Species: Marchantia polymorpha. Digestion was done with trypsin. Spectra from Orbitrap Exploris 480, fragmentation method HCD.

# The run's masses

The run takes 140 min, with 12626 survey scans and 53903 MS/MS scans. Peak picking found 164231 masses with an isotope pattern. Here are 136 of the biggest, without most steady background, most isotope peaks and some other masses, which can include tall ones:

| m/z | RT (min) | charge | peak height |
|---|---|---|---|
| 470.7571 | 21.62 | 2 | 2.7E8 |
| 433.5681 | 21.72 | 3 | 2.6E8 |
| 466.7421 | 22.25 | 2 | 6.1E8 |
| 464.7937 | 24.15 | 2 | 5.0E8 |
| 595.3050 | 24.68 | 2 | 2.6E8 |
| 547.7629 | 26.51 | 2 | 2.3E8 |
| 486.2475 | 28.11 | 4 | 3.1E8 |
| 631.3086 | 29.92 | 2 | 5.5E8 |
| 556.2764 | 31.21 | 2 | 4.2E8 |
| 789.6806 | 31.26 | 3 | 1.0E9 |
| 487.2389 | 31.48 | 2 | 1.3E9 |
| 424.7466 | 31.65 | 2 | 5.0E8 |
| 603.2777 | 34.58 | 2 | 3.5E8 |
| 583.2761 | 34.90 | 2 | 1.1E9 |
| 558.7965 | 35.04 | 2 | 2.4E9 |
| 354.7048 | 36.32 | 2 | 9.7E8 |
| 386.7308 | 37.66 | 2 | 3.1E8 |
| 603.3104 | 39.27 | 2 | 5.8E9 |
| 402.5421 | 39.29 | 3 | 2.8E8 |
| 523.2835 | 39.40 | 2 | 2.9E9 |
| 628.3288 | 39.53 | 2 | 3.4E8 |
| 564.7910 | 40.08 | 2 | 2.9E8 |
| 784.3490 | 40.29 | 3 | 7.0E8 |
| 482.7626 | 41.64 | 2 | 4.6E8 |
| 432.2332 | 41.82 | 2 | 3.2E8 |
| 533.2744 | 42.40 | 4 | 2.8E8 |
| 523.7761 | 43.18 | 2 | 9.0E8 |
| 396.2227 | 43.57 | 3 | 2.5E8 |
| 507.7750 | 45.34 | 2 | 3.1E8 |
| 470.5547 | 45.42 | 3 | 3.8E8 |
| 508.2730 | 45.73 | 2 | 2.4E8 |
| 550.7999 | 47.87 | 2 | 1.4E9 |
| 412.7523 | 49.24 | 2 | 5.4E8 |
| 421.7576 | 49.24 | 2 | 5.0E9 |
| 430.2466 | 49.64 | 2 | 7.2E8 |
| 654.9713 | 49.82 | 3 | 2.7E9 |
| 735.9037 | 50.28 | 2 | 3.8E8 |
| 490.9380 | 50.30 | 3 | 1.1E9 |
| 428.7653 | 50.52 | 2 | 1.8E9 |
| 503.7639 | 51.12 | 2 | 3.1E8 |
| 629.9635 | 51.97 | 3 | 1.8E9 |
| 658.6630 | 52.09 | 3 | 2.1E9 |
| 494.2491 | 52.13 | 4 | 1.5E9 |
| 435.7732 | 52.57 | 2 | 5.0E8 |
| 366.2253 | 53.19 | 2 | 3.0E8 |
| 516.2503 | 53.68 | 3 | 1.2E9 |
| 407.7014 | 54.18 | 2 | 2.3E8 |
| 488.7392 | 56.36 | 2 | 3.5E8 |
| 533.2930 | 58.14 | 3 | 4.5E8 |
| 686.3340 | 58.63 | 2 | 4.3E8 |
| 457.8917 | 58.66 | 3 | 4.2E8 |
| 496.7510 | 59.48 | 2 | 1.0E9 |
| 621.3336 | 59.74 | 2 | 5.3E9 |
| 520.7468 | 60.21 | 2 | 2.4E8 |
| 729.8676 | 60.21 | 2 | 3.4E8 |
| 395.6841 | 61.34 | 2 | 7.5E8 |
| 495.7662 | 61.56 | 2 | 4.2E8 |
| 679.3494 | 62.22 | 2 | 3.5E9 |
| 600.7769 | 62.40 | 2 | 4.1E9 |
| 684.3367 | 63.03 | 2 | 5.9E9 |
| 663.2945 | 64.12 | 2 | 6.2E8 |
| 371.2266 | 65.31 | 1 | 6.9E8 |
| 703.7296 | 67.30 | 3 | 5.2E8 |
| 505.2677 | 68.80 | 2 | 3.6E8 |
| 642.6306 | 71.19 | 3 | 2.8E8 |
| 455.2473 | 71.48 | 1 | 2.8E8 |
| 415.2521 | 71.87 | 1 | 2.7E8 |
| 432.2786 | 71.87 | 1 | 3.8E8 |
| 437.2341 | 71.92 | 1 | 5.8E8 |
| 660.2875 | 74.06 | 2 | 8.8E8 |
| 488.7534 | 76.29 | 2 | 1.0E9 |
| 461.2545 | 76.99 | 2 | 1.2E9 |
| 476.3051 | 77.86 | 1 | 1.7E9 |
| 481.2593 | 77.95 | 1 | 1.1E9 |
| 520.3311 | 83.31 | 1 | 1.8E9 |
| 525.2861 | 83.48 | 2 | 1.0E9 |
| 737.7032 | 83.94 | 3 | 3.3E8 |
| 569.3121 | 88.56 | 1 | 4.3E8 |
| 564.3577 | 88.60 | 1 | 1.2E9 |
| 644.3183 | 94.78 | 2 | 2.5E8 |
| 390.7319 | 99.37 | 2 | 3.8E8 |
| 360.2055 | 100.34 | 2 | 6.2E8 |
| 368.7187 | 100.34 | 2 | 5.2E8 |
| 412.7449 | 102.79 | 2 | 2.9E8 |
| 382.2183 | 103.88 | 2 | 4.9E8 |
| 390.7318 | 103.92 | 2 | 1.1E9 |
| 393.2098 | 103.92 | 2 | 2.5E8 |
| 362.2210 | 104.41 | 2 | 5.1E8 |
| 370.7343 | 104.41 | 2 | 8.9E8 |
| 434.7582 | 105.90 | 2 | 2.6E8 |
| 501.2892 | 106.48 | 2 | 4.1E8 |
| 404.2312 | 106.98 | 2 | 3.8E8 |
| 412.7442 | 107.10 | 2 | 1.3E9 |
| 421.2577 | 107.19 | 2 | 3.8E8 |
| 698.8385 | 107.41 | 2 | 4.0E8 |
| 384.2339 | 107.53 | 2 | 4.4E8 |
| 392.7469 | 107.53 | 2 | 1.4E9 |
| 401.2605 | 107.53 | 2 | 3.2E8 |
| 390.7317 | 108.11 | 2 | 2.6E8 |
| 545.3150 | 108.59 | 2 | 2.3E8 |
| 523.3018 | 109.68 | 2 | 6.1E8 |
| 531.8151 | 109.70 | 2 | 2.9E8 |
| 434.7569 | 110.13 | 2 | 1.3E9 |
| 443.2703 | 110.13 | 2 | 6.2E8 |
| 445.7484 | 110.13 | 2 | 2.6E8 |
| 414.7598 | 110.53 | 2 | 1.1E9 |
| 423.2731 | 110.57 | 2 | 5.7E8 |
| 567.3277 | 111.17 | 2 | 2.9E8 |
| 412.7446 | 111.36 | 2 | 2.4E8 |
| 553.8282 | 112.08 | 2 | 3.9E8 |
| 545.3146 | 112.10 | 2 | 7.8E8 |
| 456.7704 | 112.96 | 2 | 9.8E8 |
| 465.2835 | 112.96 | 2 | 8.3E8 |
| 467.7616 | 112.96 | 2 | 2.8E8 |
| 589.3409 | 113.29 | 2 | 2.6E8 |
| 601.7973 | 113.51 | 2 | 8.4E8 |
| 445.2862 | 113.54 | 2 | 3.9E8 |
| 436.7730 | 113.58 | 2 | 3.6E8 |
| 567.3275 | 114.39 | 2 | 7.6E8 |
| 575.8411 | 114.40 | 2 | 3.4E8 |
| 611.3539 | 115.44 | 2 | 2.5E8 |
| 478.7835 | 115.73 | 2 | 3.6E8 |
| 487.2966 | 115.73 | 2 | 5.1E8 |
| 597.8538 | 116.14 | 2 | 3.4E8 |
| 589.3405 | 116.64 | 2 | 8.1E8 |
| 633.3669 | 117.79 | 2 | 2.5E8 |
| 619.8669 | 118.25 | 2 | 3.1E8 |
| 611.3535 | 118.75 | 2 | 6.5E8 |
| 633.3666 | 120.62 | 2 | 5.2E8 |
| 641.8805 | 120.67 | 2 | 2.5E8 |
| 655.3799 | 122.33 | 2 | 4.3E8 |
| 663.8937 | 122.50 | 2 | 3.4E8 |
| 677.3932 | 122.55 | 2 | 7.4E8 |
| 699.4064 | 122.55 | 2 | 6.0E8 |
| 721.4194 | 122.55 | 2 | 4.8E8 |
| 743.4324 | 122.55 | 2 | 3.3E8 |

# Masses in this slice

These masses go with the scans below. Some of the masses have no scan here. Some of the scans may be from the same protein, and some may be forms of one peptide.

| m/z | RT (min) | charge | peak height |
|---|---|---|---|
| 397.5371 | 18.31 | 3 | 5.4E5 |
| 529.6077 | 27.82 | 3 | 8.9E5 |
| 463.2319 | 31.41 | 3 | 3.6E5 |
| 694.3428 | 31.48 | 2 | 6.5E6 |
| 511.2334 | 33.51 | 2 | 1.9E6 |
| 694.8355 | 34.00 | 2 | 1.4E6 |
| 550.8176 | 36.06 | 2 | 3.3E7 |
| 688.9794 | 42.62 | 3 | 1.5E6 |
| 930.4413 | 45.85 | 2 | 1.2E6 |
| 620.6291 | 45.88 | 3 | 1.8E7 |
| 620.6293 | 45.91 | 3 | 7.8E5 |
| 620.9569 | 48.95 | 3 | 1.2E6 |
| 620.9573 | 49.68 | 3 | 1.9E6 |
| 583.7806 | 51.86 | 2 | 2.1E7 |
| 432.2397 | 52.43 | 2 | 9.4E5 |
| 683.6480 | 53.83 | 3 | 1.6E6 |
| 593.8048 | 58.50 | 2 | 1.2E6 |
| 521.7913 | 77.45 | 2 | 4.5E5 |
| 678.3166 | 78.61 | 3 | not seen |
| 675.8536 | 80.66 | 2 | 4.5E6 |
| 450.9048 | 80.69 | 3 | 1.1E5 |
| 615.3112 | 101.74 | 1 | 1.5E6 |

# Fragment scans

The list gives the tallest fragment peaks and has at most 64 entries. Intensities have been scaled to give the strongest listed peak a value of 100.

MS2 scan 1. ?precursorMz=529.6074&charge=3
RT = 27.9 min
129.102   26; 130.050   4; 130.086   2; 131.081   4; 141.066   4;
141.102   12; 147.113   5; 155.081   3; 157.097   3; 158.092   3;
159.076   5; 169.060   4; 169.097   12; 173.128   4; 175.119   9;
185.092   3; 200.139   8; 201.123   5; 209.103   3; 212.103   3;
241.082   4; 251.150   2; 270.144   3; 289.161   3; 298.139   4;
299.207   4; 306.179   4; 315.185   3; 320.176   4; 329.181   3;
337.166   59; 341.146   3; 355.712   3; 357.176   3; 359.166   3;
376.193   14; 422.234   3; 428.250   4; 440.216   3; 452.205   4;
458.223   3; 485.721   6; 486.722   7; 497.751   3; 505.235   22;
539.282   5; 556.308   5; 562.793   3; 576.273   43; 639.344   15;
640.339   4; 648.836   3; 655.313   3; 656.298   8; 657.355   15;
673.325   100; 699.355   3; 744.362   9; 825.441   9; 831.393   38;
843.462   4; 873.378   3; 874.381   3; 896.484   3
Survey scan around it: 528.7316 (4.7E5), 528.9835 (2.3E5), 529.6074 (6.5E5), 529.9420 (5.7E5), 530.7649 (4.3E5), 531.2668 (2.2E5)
Putative peptide: AKVEQTVSAPAENSR [98%]
Protein: CP-type G domain-containing protein (AXG93_4697s1010, A0A176VR49)
Ions assigned: y1 +R 175.119, y3 +NS 376.193, y4 +E 505.235, y5 +A 576.273, y6 +P 673.325, y6++ 337.166, y7 +A 744.362, y8 +S 831.393, b2 +AK 200.139, b3 +V 299.207, b4 +E 428.250, b5 +Q 556.308, b6 +T 657.355, b6++ 329.181, b8 +VS 843.462, b8++ 422.234, y1-NH3 158.092, y3-NH3 359.166, y6-H2O 655.313, y6-NH3 656.298, b3-H2O++ 141.102, b5-NH3 539.282, b5-NH3++ 270.144, b6-H2O 639.344, b6-H2O++ 320.176, b8-H2O 825.441, b9-H2O 896.484, SA-CO internal 131.081, SA-H2O internal 141.066, SA internal 159.076, AP internal 169.097, TV-CO internal 173.128, TV internal 201.123, PAE internal 298.139, VEQ internal 357.176, VEQT internal 458.223

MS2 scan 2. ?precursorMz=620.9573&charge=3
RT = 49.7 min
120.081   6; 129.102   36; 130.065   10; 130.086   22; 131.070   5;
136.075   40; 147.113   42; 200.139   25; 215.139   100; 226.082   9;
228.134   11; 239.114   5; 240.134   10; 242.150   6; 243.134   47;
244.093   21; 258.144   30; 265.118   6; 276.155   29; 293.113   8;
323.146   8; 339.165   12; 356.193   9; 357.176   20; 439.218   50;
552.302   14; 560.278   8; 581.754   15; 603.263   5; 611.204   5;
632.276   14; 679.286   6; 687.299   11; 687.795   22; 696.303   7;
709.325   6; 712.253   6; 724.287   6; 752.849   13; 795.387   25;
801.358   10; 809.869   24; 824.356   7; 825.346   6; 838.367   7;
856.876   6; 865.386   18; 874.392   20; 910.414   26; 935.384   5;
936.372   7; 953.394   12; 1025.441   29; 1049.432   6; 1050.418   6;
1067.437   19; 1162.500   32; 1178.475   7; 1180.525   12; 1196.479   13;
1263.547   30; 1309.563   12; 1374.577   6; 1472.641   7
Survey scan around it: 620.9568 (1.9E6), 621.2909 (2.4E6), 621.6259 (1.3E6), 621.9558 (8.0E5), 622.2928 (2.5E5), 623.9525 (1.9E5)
Putative peptide: IENLQTHDN[Deamidated]NEIYEK [95%]
Protein: Importin subunit alpha (AXG93_154s1720, A0A176VIB3)
Ions assigned: y1 +K 147.113, y2 +E 276.155, y3 +Y 439.218, y4 +I 552.302, y6 +NE 795.387, y7 +N[Deamidated] 910.414, y8 +D 1025.441, y9 +H 1162.500, y9++ 581.754, y10 +T 1263.547, y10++ 632.276, y11++ +Q 696.303, y12++ +L 752.849, y13++ +N 809.869, y14++ +E 874.392, b2 +IE 243.134, b3 +N 357.176, b10 1180.525, b11 +E 1309.563, y1-H2O 129.102, y1-NH3 130.086, y2-H2O 258.144, y11-NH3 1374.577, y11-H2O++ 687.299, y11-NH3++ 687.795, y13-NH3++ 801.358, y14-H2O++ 865.386, b3-H2O 339.165, a2 215.139, NL-CO internal 200.139, EN-H2O internal 226.082, NL internal 228.134, TH internal 239.114, LQ internal 242.150, EN internal 244.093, YE-CO internal 265.118, YE internal 293.113, NLQ internal 356.193, imm. Y 136.075

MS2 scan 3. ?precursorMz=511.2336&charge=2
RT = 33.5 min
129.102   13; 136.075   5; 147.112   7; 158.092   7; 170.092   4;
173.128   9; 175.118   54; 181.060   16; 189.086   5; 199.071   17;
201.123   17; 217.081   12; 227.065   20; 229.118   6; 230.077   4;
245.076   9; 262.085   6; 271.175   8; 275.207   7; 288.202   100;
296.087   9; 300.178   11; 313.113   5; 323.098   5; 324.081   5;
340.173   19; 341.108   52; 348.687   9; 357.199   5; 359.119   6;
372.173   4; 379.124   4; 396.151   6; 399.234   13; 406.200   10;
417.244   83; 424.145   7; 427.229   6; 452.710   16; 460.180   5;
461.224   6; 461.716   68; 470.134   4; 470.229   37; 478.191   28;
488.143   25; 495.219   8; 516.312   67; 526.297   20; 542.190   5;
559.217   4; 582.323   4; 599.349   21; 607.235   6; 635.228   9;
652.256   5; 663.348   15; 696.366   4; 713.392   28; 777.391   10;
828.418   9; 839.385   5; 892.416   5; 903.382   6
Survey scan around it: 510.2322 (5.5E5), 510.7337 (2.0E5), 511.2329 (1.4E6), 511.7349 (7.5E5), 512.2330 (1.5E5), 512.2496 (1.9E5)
Putative peptide: EDNM[Oxidation]VEIR [99%]
Protein: Importin subunit alpha (AXG93_154s1720, A0A176VIB3)
Ions assigned: y1 +R 175.118, y2 +I 288.202, y3 +E 417.244, y4 +V 516.312, y5 +M[Oxidation] 663.348, y6 +N 777.391, y7 +D 892.416, b2 +ED 245.076, b3 +N 359.119, y1-NH3 158.092, y2-NH3 271.175, y3-H2O 399.234, y5-CH4SO 599.349, y6-CH4SO 713.392, y7-CH4SO 828.418, b2-H2O 227.065, b3-H2O 341.108, b4-H2O 488.143, a2 217.081, VE-CO internal 201.123, VE internal 229.118, DN internal 230.077, NM[Oxidation] internal 262.085

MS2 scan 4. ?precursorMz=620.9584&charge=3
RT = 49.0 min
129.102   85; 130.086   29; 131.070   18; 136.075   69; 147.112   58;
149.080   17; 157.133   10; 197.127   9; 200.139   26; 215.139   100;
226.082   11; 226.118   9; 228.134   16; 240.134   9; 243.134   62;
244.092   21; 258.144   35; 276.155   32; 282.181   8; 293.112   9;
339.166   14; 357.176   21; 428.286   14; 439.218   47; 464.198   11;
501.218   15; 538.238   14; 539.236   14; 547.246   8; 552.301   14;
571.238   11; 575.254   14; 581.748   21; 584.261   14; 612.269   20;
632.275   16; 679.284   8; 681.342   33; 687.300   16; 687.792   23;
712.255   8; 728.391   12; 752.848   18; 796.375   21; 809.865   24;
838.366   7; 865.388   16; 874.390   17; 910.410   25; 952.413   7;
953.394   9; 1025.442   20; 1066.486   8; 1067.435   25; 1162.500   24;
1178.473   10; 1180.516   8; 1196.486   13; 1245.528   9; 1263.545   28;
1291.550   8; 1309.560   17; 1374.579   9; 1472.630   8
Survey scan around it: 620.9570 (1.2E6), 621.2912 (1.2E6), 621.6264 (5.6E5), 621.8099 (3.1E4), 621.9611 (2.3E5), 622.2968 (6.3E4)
The same precursor as scan 2. A modification may sit on another residue here, which would move the fragments between the two sites. Shared peaks include that scan's y8, y9, y9++, y10, y10++, y12++, y13++ and y14++.
Putative peptide: IENLQTHDNN[Deamidated]EIYEK [85%]; alternatively IENLQTHDN[Deamidated]NEIYEK [10%]
Localization is not certain.
Protein: Importin subunit alpha (AXG93_154s1720, A0A176VIB3)
Ions assigned (best match): y1 +K 147.112, y2 +E 276.155, y3 +Y 439.218, y4 +I 552.301, y5 +E 681.342, y6 +N[Deamidated] 796.375, y7 +N 910.410, y8 +D 1025.442, y9 +H 1162.500, y9++ 581.748, y10 +T 1263.545, y10++ 632.275, y12++ +LQ 752.848, y13++ +N 809.865, y14++ +E 874.390, b2 +IE 243.134, b3 +N 357.176, b10 1180.516, b11 +E 1309.560, y1-H2O 129.102, y1-NH3 130.086, y2-H2O 258.144, y10-H2O 1245.528, y11-NH3 1374.579, y11-H2O++ 687.300, y11-NH3++ 687.792, y14-H2O++ 865.388, b3-H2O 339.166, b11-H2O 1291.550, a2 215.139, NL-CO internal 200.139, EN-H2O internal 226.082, NL internal 228.134, EN internal 244.092, YE internal 293.112, imm. Y 136.075

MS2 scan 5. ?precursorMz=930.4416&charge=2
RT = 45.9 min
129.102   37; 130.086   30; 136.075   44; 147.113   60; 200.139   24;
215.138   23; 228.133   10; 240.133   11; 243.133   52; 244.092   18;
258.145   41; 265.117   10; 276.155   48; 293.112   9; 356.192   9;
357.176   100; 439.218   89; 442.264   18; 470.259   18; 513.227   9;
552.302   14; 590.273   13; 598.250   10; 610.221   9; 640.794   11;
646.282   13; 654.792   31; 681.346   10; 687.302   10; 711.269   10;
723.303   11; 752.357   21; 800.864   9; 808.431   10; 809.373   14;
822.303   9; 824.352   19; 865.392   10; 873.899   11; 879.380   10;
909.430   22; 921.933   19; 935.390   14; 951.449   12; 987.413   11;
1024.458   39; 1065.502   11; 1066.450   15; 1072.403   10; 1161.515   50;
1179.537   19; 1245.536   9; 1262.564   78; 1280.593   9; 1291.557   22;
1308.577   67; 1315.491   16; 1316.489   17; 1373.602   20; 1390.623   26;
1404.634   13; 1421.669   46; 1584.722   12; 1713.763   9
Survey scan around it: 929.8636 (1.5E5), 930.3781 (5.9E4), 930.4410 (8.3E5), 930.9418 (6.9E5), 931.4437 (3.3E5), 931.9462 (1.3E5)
Relative to scan 2, this peptide measures about 0.98 Da lighter. Recurring here: scan 2's b2, b3, y1, y2, y3 and y4. Moved by the same mass: scan 2's b10 to 1179.537, b11 to 1308.577, y7 to 909.430, y8 to 1024.458, y9 to 1161.515.
Putative peptide: IENLQTHDNNEIYEK [99%]
Protein: Importin subunit alpha (AXG93_154s1720, A0A176VIB3)
Ions assigned: y1 +K 147.113, y2 +E 276.155, y3 +Y 439.218, y4 +I 552.302, y5 +E 681.346, y7 +NN 909.430, y8 +D 1024.458, y9 +H 1161.515, y10 +T 1262.564, y11 +Q 1390.623, y12++ +L 752.357, y13++ +N 809.373, y14++ +E 873.899, b2 +IE 243.133, b3 +N 357.176, b4 +L 470.259, b8 951.449, b9 +N 1065.502, b10 +N 1179.537, b10++ 590.273, b11 +E 1308.577, b11++ 654.792, b12 +I 1421.669, b13 +Y 1584.722, b14 +E 1713.763, y1-H2O 129.102, y1-NH3 130.086, y2-H2O 258.145, y10-NH3 1245.536, y11-NH3 1373.602, y11-NH3++ 687.302, y13-NH3++ 800.864, y14-NH3++ 865.392, b11-NH3 1291.557, b11-NH3++ 646.282, b12-NH3 1404.634, a2 215.138, a4 442.264, a11 1280.593, precursor-NH3++ 921.933, NL-CO internal 200.139, NL internal 228.133, EN internal 244.092, YE-CO internal 265.117, YE internal 293.112, NLQ internal 356.192, imm. Y 136.075

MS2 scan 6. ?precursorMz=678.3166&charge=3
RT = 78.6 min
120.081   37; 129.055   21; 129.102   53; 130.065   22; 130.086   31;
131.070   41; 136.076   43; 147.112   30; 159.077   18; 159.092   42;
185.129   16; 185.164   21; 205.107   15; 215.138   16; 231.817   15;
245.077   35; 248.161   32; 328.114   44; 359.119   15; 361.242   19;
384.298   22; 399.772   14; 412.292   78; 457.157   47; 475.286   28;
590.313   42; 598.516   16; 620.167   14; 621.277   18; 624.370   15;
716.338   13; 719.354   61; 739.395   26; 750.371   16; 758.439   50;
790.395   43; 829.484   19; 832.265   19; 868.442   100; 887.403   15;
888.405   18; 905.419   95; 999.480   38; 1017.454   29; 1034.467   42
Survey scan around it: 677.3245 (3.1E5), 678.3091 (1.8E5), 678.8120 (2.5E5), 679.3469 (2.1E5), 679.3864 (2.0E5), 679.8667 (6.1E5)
Putative peptide: KLGIPDDEMEDAEDNLTK [99%]
Protein: CP-type G domain-containing protein (AXG93_4697s1010, A0A176VR49)
Ions assigned: y1 +K 147.112, y2 +T 248.161, y3 +L 361.242, y4 +N 475.286, y5 +D 590.313, y6 +E 719.354, y7 +A 790.395, y8 +D 905.419, y9 +E 1034.467, b4 412.292, b6 +PD 624.370, b7 +D 739.395, b8 +E 868.442, b9 +M 999.480, y1-H2O 129.102, y1-NH3 130.086, y8-H2O 887.403, y8-NH3 888.405, a4 384.298, LT internal 215.138, DE internal 245.077, PDD internal 328.114, EDN internal 359.119, PDDE internal 457.157

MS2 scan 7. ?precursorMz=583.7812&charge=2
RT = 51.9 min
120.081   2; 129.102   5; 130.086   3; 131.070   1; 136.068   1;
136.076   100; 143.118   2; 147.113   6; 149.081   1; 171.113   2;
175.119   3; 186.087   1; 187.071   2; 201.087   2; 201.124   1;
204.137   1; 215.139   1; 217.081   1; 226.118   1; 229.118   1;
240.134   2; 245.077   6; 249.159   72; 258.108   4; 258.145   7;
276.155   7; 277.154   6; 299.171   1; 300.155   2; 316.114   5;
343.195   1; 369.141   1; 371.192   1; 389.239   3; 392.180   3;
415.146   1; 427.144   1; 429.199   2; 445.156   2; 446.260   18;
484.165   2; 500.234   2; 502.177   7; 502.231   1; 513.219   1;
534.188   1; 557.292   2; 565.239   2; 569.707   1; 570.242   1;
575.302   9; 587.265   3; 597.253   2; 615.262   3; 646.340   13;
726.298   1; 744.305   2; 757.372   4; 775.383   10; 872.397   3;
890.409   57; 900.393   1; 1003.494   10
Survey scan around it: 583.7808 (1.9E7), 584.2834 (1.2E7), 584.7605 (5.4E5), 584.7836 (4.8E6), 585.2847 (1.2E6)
Putative peptide: YIDEAEGLEK [99%]
Protein: Importin subunit alpha (AXG93_154s1720, A0A176VIB3)
Ions assigned: y1 +K 147.113, y2 +E 276.155, y3 +L 389.239, y4 +G 446.260, y5 +E 575.302, y6 +A 646.340, y7 +E 775.383, y8 +D 890.409, y9 +I 1003.494, b2 +YI 277.154, b3 +D 392.180, y1-H2O 129.102, y1-NH3 130.086, y2-H2O 258.145, y5-H2O 557.292, y7-H2O 757.372, y8-H2O 872.397, a2 249.159, GL-CO internal 143.118, GL internal 171.113, EG internal 187.071, EA internal 201.087, ID-CO internal 201.124, DE-CO internal 217.081, ID internal 229.118, DE internal 245.077, AEG internal 258.108, EGL internal 300.155, DEA internal 316.114, AEGL internal 371.192, IDEA internal 429.199, DEAE internal 445.156, imm. Y 136.076

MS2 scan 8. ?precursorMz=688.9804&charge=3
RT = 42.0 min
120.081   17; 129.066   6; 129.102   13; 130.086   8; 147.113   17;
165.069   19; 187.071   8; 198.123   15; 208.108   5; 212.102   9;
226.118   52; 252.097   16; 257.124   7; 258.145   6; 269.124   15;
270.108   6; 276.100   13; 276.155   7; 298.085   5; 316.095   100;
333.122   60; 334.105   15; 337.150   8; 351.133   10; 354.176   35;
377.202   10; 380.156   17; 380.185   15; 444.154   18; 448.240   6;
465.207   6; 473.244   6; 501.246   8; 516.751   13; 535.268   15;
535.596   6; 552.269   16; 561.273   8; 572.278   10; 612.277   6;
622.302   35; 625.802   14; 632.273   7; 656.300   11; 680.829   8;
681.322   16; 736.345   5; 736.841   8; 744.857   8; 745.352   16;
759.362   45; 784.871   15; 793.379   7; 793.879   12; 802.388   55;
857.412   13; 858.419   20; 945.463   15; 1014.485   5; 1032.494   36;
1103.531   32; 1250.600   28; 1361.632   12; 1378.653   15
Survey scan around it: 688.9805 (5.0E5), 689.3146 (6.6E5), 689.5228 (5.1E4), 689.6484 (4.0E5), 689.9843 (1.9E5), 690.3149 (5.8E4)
Putative peptide: EGM[Oxidation]QPQQFASSVHSSATEK [99%]
Protein: Importin subunit alpha (AXG93_154s1720, A0A176VIB3)
Ions assigned: y1 +K 147.113, y2 +E 276.155, y3 +T 377.202, y4 +A 448.240, y5 +S 535.268, y6 +S 622.302, y7 +H 759.362, y7++ 380.185, y9 +SV 945.463, y10 +S 1032.494, y10++ 516.751, y11 +A 1103.531, y11++ 552.269, y12 +F 1250.600, y12++ 625.802, y13 +Q 1378.653, y15++ +PQ 802.388, b2 +EG 187.071, b3 +M[Oxidation] 334.105, y1-H2O 129.102, y1-NH3 130.086, y2-H2O 258.145, y10-H2O 1014.485, y13-NH3 1361.632, y13-H2O++ 680.829, y13-NH3++ 681.322, y14-H2O++ 744.857, y14-NH3++ 745.352, y15-H2O++ 793.379, y15-NH3++ 793.879, y16-H2O++ 857.412, b3-CH4SO 270.108, b3-H2O 316.095, b4-H2O 444.154, QP-CO internal 198.123, QP internal 226.118, QQ internal 257.124, M[Oxidation]Q internal 276.100, GM[Oxidation]Q internal 333.122, QPQ internal 354.176, PQQF internal 501.246, PQQFA internal 572.278, imm. F 120.081

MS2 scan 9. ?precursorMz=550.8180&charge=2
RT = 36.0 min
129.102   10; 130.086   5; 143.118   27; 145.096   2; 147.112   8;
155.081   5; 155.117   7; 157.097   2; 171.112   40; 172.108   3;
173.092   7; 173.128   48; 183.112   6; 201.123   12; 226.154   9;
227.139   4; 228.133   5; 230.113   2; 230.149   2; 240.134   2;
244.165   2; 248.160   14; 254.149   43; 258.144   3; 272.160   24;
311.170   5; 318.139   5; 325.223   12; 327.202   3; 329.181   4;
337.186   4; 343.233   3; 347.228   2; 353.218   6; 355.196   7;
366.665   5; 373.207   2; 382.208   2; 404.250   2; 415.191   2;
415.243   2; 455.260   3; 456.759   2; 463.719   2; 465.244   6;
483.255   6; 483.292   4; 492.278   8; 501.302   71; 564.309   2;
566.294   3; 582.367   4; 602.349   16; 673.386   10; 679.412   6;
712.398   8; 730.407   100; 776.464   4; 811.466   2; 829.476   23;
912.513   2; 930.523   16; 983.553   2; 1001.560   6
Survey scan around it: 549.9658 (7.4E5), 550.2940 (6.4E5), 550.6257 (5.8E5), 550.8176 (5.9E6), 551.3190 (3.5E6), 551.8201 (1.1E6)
Putative peptide: VATVGATPGVTK [99%]
Protein: CP-type G domain-containing protein (AXG93_4697s1010, A0A176VR49)
Ions assigned: y1 +K 147.112, y2 +T 248.160, y3 +V 347.228, y4 +G 404.250, y5 +P 501.302, y6 +T 602.349, y7 +A 673.386, y8 +G 730.407, y9 +V 829.476, y9++ 415.243, y10 +T 930.523, y11 +A 1001.560, b2 +VA 171.112, b3 +T 272.160, y1-H2O 129.102, y1-NH3 130.086, y2-H2O 230.149, y5-H2O 483.292, y8-H2O 712.398, y9-H2O 811.466, y10-H2O 912.513, y10-H2O++ 456.759, y11-H2O 983.553, y11-H2O++ 492.278, b3-H2O 254.149, b4-H2O 353.218, a2 143.118, a3 244.165, AT-CO internal 145.096, PG internal 155.081, VG internal 157.097, AT internal 173.092, TV-CO internal 173.128, TV-H2O internal 183.112, TV internal 201.123, VGA internal 228.133, GAT internal 230.113, TVG-H2O internal 240.134, TVG internal 258.144, ATVG internal 329.181, TPGV internal 355.196

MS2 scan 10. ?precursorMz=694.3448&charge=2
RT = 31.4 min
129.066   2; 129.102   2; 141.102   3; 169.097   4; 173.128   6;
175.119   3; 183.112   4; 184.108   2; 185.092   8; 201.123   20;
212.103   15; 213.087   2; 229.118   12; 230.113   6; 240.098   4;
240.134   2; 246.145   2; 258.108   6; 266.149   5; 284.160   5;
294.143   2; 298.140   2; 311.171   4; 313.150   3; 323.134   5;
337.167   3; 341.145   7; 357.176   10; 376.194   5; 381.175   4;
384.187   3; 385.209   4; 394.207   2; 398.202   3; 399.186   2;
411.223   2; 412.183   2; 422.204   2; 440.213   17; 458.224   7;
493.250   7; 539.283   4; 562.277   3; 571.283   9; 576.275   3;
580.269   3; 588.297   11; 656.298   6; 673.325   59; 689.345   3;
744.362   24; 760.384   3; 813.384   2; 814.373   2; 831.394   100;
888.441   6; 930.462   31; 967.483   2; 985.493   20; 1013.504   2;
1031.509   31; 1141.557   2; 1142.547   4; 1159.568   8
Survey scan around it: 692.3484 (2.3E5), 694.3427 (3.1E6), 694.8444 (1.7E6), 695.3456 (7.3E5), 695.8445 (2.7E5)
Compared with scan 1, the neutral mass is about 199.13 Da lighter. Recurring here: scan 1's y1, y3, y5, y6, y6++, y7 and y8. Shifted by that mass: that scan's b4 to 229.118 (b2 here), b5 to 357.176 (b3 here), b6 to 458.224 (b4 here).
Putative peptide: VEQTVSAPAENSR [99%]
Protein: CP-type G domain-containing protein (AXG93_4697s1010, A0A176VR49)
Ions assigned: y1 +R 175.119, y3 +NS 376.194, y5 +AE 576.275, y6 +P 673.325, y6++ 337.167, y7 +A 744.362, y8 +S 831.394, y9 +V 930.462, y10 +T 1031.509, y11 +Q 1159.568, b2 +VE 229.118, b3 +Q 357.176, b4 +T 458.224, y6-NH3 656.298, y8-H2O 813.384, y8-NH3 814.373, y10-H2O 1013.504, y11-H2O 1141.557, y11-NH3 1142.547, y11-H2O++ 571.283, b4-H2O 440.213, b5-H2O 539.283, a2 201.123, AP-CO internal 141.102, AP internal 169.097, QT-H2O internal 212.103, QT internal 230.113, EQ-H2O internal 240.098, APA internal 240.134, EQ internal 258.108, PAE internal 298.140, PAEN internal 412.183

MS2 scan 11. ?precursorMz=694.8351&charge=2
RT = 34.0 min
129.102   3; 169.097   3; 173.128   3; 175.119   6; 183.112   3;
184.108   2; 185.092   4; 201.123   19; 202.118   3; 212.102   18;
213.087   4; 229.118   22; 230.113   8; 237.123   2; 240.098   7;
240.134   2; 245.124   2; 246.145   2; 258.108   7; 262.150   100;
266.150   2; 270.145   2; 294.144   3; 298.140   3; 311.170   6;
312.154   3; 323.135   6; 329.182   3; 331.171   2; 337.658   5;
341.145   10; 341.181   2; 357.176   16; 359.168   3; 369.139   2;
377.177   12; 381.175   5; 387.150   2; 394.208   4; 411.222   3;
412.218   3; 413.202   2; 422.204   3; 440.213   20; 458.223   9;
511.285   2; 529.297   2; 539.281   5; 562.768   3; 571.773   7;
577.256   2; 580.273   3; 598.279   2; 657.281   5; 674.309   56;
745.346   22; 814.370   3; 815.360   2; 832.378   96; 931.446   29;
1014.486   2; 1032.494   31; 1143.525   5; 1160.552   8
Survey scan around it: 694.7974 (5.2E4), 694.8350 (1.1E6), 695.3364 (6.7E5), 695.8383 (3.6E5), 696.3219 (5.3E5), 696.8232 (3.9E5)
Compared with scan 10, the neutral mass is about 0.98 Da heavier. Recurring here: scan 10's b2, b3, b4 and y1. Shifted by that mass, divided by the ion's charge: that scan's y3 to 377.177, y5 to 577.256, y6 to 674.309, y6++ to 337.658, y7 to 745.346.
Putative peptide: VEQTVSAPAEN[Deamidated]SR [99%]
Protein: CP-type G domain-containing protein (AXG93_4697s1010, A0A176VR49)
Ions assigned: y1 +R 175.119, y2 +S 262.150, y3 +N[Deamidated] 377.177, y5 +AE 577.256, y6 +P 674.309, y6++ 337.658, y7 +A 745.346, y8 +S 832.378, y9 +V 931.446, y10 +T 1032.494, y11 +Q 1160.552, b2 +VE 229.118, b3 +Q 357.176, b4 +T 458.223, y2-NH3 245.124, y3-H2O 359.168, y6-NH3 657.281, y8-H2O 814.370, y10-H2O 1014.486, y11-NH3 1143.525, y11-H2O++ 571.773, b4-H2O 440.213, b5-H2O 539.281, a2 201.123, a3 329.182, AP internal 169.097, QT-CO internal 202.118, QT-H2O internal 212.102, QT internal 230.113, EQ-H2O internal 240.098, APA internal 240.134, EQ internal 258.108, PAE internal 298.140

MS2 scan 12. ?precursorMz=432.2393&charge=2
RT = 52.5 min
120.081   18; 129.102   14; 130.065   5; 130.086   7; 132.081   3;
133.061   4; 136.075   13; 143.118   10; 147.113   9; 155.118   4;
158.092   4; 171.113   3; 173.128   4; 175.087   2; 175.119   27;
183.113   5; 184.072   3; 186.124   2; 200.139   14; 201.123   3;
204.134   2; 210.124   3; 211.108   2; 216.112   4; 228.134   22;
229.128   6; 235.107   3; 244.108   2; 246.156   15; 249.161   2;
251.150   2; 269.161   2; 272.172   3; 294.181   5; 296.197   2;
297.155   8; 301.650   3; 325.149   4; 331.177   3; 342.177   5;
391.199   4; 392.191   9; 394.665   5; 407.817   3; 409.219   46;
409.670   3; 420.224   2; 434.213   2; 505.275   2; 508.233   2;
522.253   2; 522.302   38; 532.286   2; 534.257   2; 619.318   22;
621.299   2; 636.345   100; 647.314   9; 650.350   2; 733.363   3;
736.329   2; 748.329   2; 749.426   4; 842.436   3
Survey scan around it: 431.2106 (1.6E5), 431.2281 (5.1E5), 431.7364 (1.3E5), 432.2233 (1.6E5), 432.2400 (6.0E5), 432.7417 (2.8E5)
Putative peptide: GGINLYAR [99%]
Protein: Importin subunit alpha (AXG93_154s1720, A0A176VIB3)
Ions assigned: y1 +R 175.119, y2 +A 246.156, y3 +Y 409.219, y4 +L 522.302, y5 +N 636.345, y6 +I 749.426, b3 +GGI 228.134, b4 +N 342.177, y1-NH3 158.092, y2-NH3 229.128, y3-NH3 392.191, y4-NH3 505.275, y5-NH3 619.318, b3-H2O 210.124, b4-NH3 325.149, a3 200.139, GI-CO internal 143.118, GI internal 171.113, YA internal 235.107, NLY internal 391.199, imm. Y 136.075

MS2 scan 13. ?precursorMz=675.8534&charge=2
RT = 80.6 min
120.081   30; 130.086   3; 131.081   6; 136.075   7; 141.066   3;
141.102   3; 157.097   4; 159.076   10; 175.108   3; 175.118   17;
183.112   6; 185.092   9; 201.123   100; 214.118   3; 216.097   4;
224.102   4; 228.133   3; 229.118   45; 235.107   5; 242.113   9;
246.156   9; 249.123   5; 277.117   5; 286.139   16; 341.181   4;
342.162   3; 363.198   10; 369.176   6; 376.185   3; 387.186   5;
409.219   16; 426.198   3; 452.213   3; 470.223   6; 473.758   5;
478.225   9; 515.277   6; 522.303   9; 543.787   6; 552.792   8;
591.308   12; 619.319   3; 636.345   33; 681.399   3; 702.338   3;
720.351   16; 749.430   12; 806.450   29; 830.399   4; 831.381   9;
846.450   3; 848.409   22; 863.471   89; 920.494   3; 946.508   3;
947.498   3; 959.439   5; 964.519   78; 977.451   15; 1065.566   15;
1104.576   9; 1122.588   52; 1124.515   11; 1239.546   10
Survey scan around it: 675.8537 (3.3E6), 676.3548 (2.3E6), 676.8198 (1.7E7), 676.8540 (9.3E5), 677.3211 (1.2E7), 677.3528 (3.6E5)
Relative to scan 12, the neutral mass is about 487.23 Da heavier. Recurring here: scan 12's y1, y2, y3, y4, y5 and y6.
Putative peptide: DLGTTGGINLYAR [99%]
Protein: Importin subunit alpha (AXG93_154s1720, A0A176VIB3)
Ions assigned: y1 +R 175.118, y2 +A 246.156, y3 +Y 409.219, y4 +L 522.303, y5 +N 636.345, y6 +I 749.430, y7 +G 806.450, y8 +G 863.471, y9 +T 964.519, y10 +T 1065.566, y11 +G 1122.588, b2 +DL 229.118, b3 +G 286.139, b4 +T 387.186, y5-NH3 619.319, y8-NH3 846.450, y9-H2O 946.508, y9-NH3 947.498, y9-H2O++ 473.758, y11-H2O 1104.576, y11-H2O++ 552.792, b4-H2O 369.176, b5-H2O 470.223, a2 201.123, GT-CO internal 131.081, GT-H2O internal 141.066, GT internal 159.076, TGG internal 216.097, IN internal 228.133, YA internal 235.107, imm. Y 136.075

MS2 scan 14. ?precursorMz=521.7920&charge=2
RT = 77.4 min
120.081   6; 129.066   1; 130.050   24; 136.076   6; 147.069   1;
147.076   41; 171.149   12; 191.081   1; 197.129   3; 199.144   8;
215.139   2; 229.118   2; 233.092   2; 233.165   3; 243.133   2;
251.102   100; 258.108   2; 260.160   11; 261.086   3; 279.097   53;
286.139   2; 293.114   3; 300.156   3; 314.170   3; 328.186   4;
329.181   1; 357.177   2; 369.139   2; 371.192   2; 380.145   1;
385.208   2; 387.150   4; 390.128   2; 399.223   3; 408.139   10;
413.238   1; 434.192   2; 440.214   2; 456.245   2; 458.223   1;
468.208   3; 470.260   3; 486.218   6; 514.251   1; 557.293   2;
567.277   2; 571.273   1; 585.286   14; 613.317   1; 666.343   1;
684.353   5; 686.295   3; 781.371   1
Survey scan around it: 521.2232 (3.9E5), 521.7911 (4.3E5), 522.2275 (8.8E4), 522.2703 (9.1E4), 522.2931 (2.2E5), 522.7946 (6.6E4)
Putative peptide: VVEAADVVIQ [99%]
Protein: CP-type G domain-containing protein (AXG93_4697s1010, A0A176VR49)
Ions assigned: y1 +Q 147.076, y2 +I 260.160, b2 +VV 199.144, b3 +E 328.186, b4 +A 399.223, b5 +A 470.260, b6 +D 585.286, b7 +V 684.353, y1-H2O 129.066, y1-NH3 130.050, y2-NH3 243.133, b6-H2O 567.277, b7-H2O 666.343, a2 171.149, a6 557.293, AAD internal 258.108, ADV internal 286.139, VEA internal 300.156, DVV internal 314.170, AADV internal 357.177, VEAA internal 371.192, ADVV internal 385.208, EAAD internal 387.150

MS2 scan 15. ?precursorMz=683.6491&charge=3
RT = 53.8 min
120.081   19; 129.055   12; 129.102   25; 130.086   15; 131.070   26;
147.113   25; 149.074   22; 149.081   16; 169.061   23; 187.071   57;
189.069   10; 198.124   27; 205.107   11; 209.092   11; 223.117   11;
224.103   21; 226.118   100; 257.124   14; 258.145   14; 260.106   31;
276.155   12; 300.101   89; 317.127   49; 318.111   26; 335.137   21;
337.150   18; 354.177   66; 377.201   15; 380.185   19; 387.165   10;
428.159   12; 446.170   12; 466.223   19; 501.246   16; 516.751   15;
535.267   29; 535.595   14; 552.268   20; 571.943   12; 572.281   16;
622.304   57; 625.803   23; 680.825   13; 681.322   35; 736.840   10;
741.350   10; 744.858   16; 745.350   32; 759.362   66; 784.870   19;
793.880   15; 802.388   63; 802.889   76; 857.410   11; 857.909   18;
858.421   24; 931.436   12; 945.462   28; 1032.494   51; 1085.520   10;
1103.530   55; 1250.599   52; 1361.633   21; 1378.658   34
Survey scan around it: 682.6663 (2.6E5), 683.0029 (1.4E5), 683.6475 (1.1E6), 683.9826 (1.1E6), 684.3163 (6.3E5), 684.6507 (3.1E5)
Against scan 8, this peptide measures about 15.99 Da lighter. Shared peaks include scan 8's y10, y10++, y11, y11++, y12, y12++, y13 and y15++. Shifted by that mass: scan 8's b3 to 318.111.
Putative peptide: EGMQPQQFASSVHSSATEK [99%]
Protein: Importin subunit alpha (AXG93_154s1720, A0A176VIB3)
Ions assigned: y1 +K 147.113, y2 +E 276.155, y3 +T 377.201, y5 +SA 535.267, y6 +S 622.304, y7 +H 759.362, y7++ 380.185, y9 +SV 945.462, y10 +S 1032.494, y10++ 516.751, y11 +A 1103.530, y11++ 552.268, y12 +F 1250.599, y12++ 625.803, y13 +Q 1378.658, y15++ +PQ 802.388, b2 +EG 187.071, b3 +M 318.111, b4 +Q 446.170, y1-H2O 129.102, y1-NH3 130.086, y2-H2O 258.145, y7-H2O 741.350, y11-H2O 1085.520, y13-NH3 1361.633, y13-H2O++ 680.825, y13-NH3++ 681.322, y14-H2O++ 744.858, y14-NH3++ 745.350, y15-NH3++ 793.880, y16-H2O++ 857.410, y16-NH3++ 857.909, b2-H2O 169.061, b3-H2O 300.101, b4-H2O 428.159, GM internal 189.069, QP-CO internal 198.124, QP internal 226.118, QQ internal 257.124, MQ internal 260.106, GMQ internal 317.127, QPQ internal 354.177, PQQF internal 501.246, PQQFA internal 572.281, imm. F 120.081, y15++ isotope 802.889

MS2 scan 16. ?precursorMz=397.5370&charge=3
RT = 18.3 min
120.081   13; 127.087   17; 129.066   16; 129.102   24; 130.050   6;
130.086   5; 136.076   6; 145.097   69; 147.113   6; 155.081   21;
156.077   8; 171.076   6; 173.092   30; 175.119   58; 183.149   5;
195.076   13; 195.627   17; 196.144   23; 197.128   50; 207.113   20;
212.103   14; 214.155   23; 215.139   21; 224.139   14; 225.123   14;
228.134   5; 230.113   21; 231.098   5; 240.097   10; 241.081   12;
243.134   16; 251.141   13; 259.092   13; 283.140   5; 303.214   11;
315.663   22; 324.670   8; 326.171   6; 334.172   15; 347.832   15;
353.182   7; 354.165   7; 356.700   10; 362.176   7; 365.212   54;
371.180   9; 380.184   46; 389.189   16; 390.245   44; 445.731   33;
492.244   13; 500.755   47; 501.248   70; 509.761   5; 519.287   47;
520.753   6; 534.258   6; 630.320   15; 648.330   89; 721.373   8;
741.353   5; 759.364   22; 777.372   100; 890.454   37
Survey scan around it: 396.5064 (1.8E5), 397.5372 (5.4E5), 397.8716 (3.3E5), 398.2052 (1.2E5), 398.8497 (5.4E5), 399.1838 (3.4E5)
Putative peptide: ATQLEEESKR [99%]
Protein: Zn-dependent PLC domain-containing protein (AXG93_3242s1490, A0A176WK08)
Ions assigned: y1 +R 175.119, y2 +K 303.214, y3 +S 390.245, y3++ 195.627, y4 +E 519.287, y5 +E 648.330, y5++ 324.670, y6 +E 777.372, y6++ 389.189, y7 +L 890.454, y7++ 445.731, y8++ +Q 509.761, b2 +AT 173.092, y4-H2O++ 251.141, y5-H2O 630.320, y5-H2O++ 315.663, y6-H2O 759.364, y6-H2O++ 380.184, y8-H2O++ 500.755, y8-NH3++ 501.248, b2-H2O 155.081, b3-H2O 283.140, a2 145.097, TQ-H2O internal 212.103, LE-CO internal 215.139, LE-H2O internal 225.123, TQ internal 230.113, EE-CO internal 231.098, EE-H2O internal 241.081, LE internal 243.134, EE internal 259.092

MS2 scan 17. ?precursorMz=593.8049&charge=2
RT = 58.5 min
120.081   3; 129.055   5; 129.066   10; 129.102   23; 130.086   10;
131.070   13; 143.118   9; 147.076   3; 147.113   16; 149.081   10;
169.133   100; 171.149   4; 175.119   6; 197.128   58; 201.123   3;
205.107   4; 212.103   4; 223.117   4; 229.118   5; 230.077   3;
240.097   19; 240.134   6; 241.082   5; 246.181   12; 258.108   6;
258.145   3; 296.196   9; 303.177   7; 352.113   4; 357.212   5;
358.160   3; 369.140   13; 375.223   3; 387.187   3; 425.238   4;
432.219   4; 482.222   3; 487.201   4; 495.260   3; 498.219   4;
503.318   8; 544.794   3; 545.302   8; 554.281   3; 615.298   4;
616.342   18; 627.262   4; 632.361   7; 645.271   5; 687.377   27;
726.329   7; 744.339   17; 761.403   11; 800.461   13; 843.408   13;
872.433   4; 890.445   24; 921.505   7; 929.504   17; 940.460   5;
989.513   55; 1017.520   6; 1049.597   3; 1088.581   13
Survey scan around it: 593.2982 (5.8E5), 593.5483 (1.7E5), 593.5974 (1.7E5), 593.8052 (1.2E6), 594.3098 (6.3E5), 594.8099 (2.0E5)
Putative peptide: EQELAALEQR [99%]
Protein: CP-type G domain-containing protein (AXG93_4697s1010, A0A176VR49)
Ions assigned: y1 +R 175.119, y2 +Q 303.177, y3 +E 432.219, y4 +L 545.302, y5 +A 616.342, y6 +A 687.377, y7 +L 800.461, y8 +E 929.504, b2 +EQ 258.108, b2-H2O 240.097, b2-NH3 241.082, b3-H2O 369.140, b4-H2O 482.222

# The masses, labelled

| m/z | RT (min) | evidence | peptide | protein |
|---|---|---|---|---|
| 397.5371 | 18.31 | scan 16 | ATQLEEESKR | Zn-dependent PLC domain-containing protein (A0A176WK08) |
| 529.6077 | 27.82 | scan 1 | AKVEQTVSAPAENSR | CP-type G domain-containing protein (A0A176VR49) |
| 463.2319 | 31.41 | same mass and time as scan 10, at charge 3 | VEQTVSAPAENSR | CP-type G domain-containing protein (A0A176VR49) |
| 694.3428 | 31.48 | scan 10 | VEQTVSAPAENSR | CP-type G domain-containing protein (A0A176VR49) |
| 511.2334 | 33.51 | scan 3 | EDNM[Oxidation]VEIR | Importin subunit alpha (A0A176VIB3) |
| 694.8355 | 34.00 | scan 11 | VEQTVSAPAEN[Deamidated]SR | CP-type G domain-containing protein (A0A176VR49) |
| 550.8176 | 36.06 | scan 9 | VATVGATPGVTK | CP-type G domain-containing protein (A0A176VR49) |
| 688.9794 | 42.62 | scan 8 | EGM[Oxidation]QPQQFASSVHSSATEK | Importin subunit alpha (A0A176VIB3) |
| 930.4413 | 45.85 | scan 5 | IENLQTHDNNEIYEK | Importin subunit alpha (A0A176VIB3) |
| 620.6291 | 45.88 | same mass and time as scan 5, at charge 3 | IENLQTHDNNEIYEK | Importin subunit alpha (A0A176VIB3) |
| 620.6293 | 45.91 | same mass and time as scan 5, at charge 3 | IENLQTHDNNEIYEK | Importin subunit alpha (A0A176VIB3) |
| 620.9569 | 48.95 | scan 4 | IENLQTHDNN[Deamidated]EIYEK (site uncertain) | Importin subunit alpha (A0A176VIB3) |
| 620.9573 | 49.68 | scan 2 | IENLQTHDN[Deamidated]NEIYEK | Importin subunit alpha (A0A176VIB3) |
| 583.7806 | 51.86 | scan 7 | YIDEAEGLEK | Importin subunit alpha (A0A176VIB3) |
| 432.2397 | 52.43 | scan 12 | GGINLYAR | Importin subunit alpha (A0A176VIB3) |
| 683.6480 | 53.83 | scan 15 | EGMQPQQFASSVHSSATEK | Importin subunit alpha (A0A176VIB3) |
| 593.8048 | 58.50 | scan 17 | EQELAALEQR | CP-type G domain-containing protein (A0A176VR49) |
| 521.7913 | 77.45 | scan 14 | VVEAADVVIQ | CP-type G domain-containing protein (A0A176VR49) |
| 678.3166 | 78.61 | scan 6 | KLGIPDDEMEDAEDNLTK | CP-type G domain-containing protein (A0A176VR49) |
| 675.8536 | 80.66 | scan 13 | DLGTTGGINLYAR | Importin subunit alpha (A0A176VIB3) |
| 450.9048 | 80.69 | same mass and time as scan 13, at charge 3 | DLGTTGGINLYAR | Importin subunit alpha (A0A176VIB3) |
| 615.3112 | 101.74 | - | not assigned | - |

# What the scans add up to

- Scans 1, 6, 9, 10, 11, 14 and 17: 6 peptides of CP-type G domain-containing protein (AXG93_4697s1010, A0A176VR49). These scans cover residues 61-70, 93-110, 128-142, 152-161 and 301-312 of its 520 residues.
- Scans 2, 3, 4, 5, 7, 8, 12, 13 and 15: 6 peptides of Importin subunit alpha (AXG93_154s1720, A0A176VIB3). These scans cover residues 30-37, 51-69 and 448-485 of its 531 residues.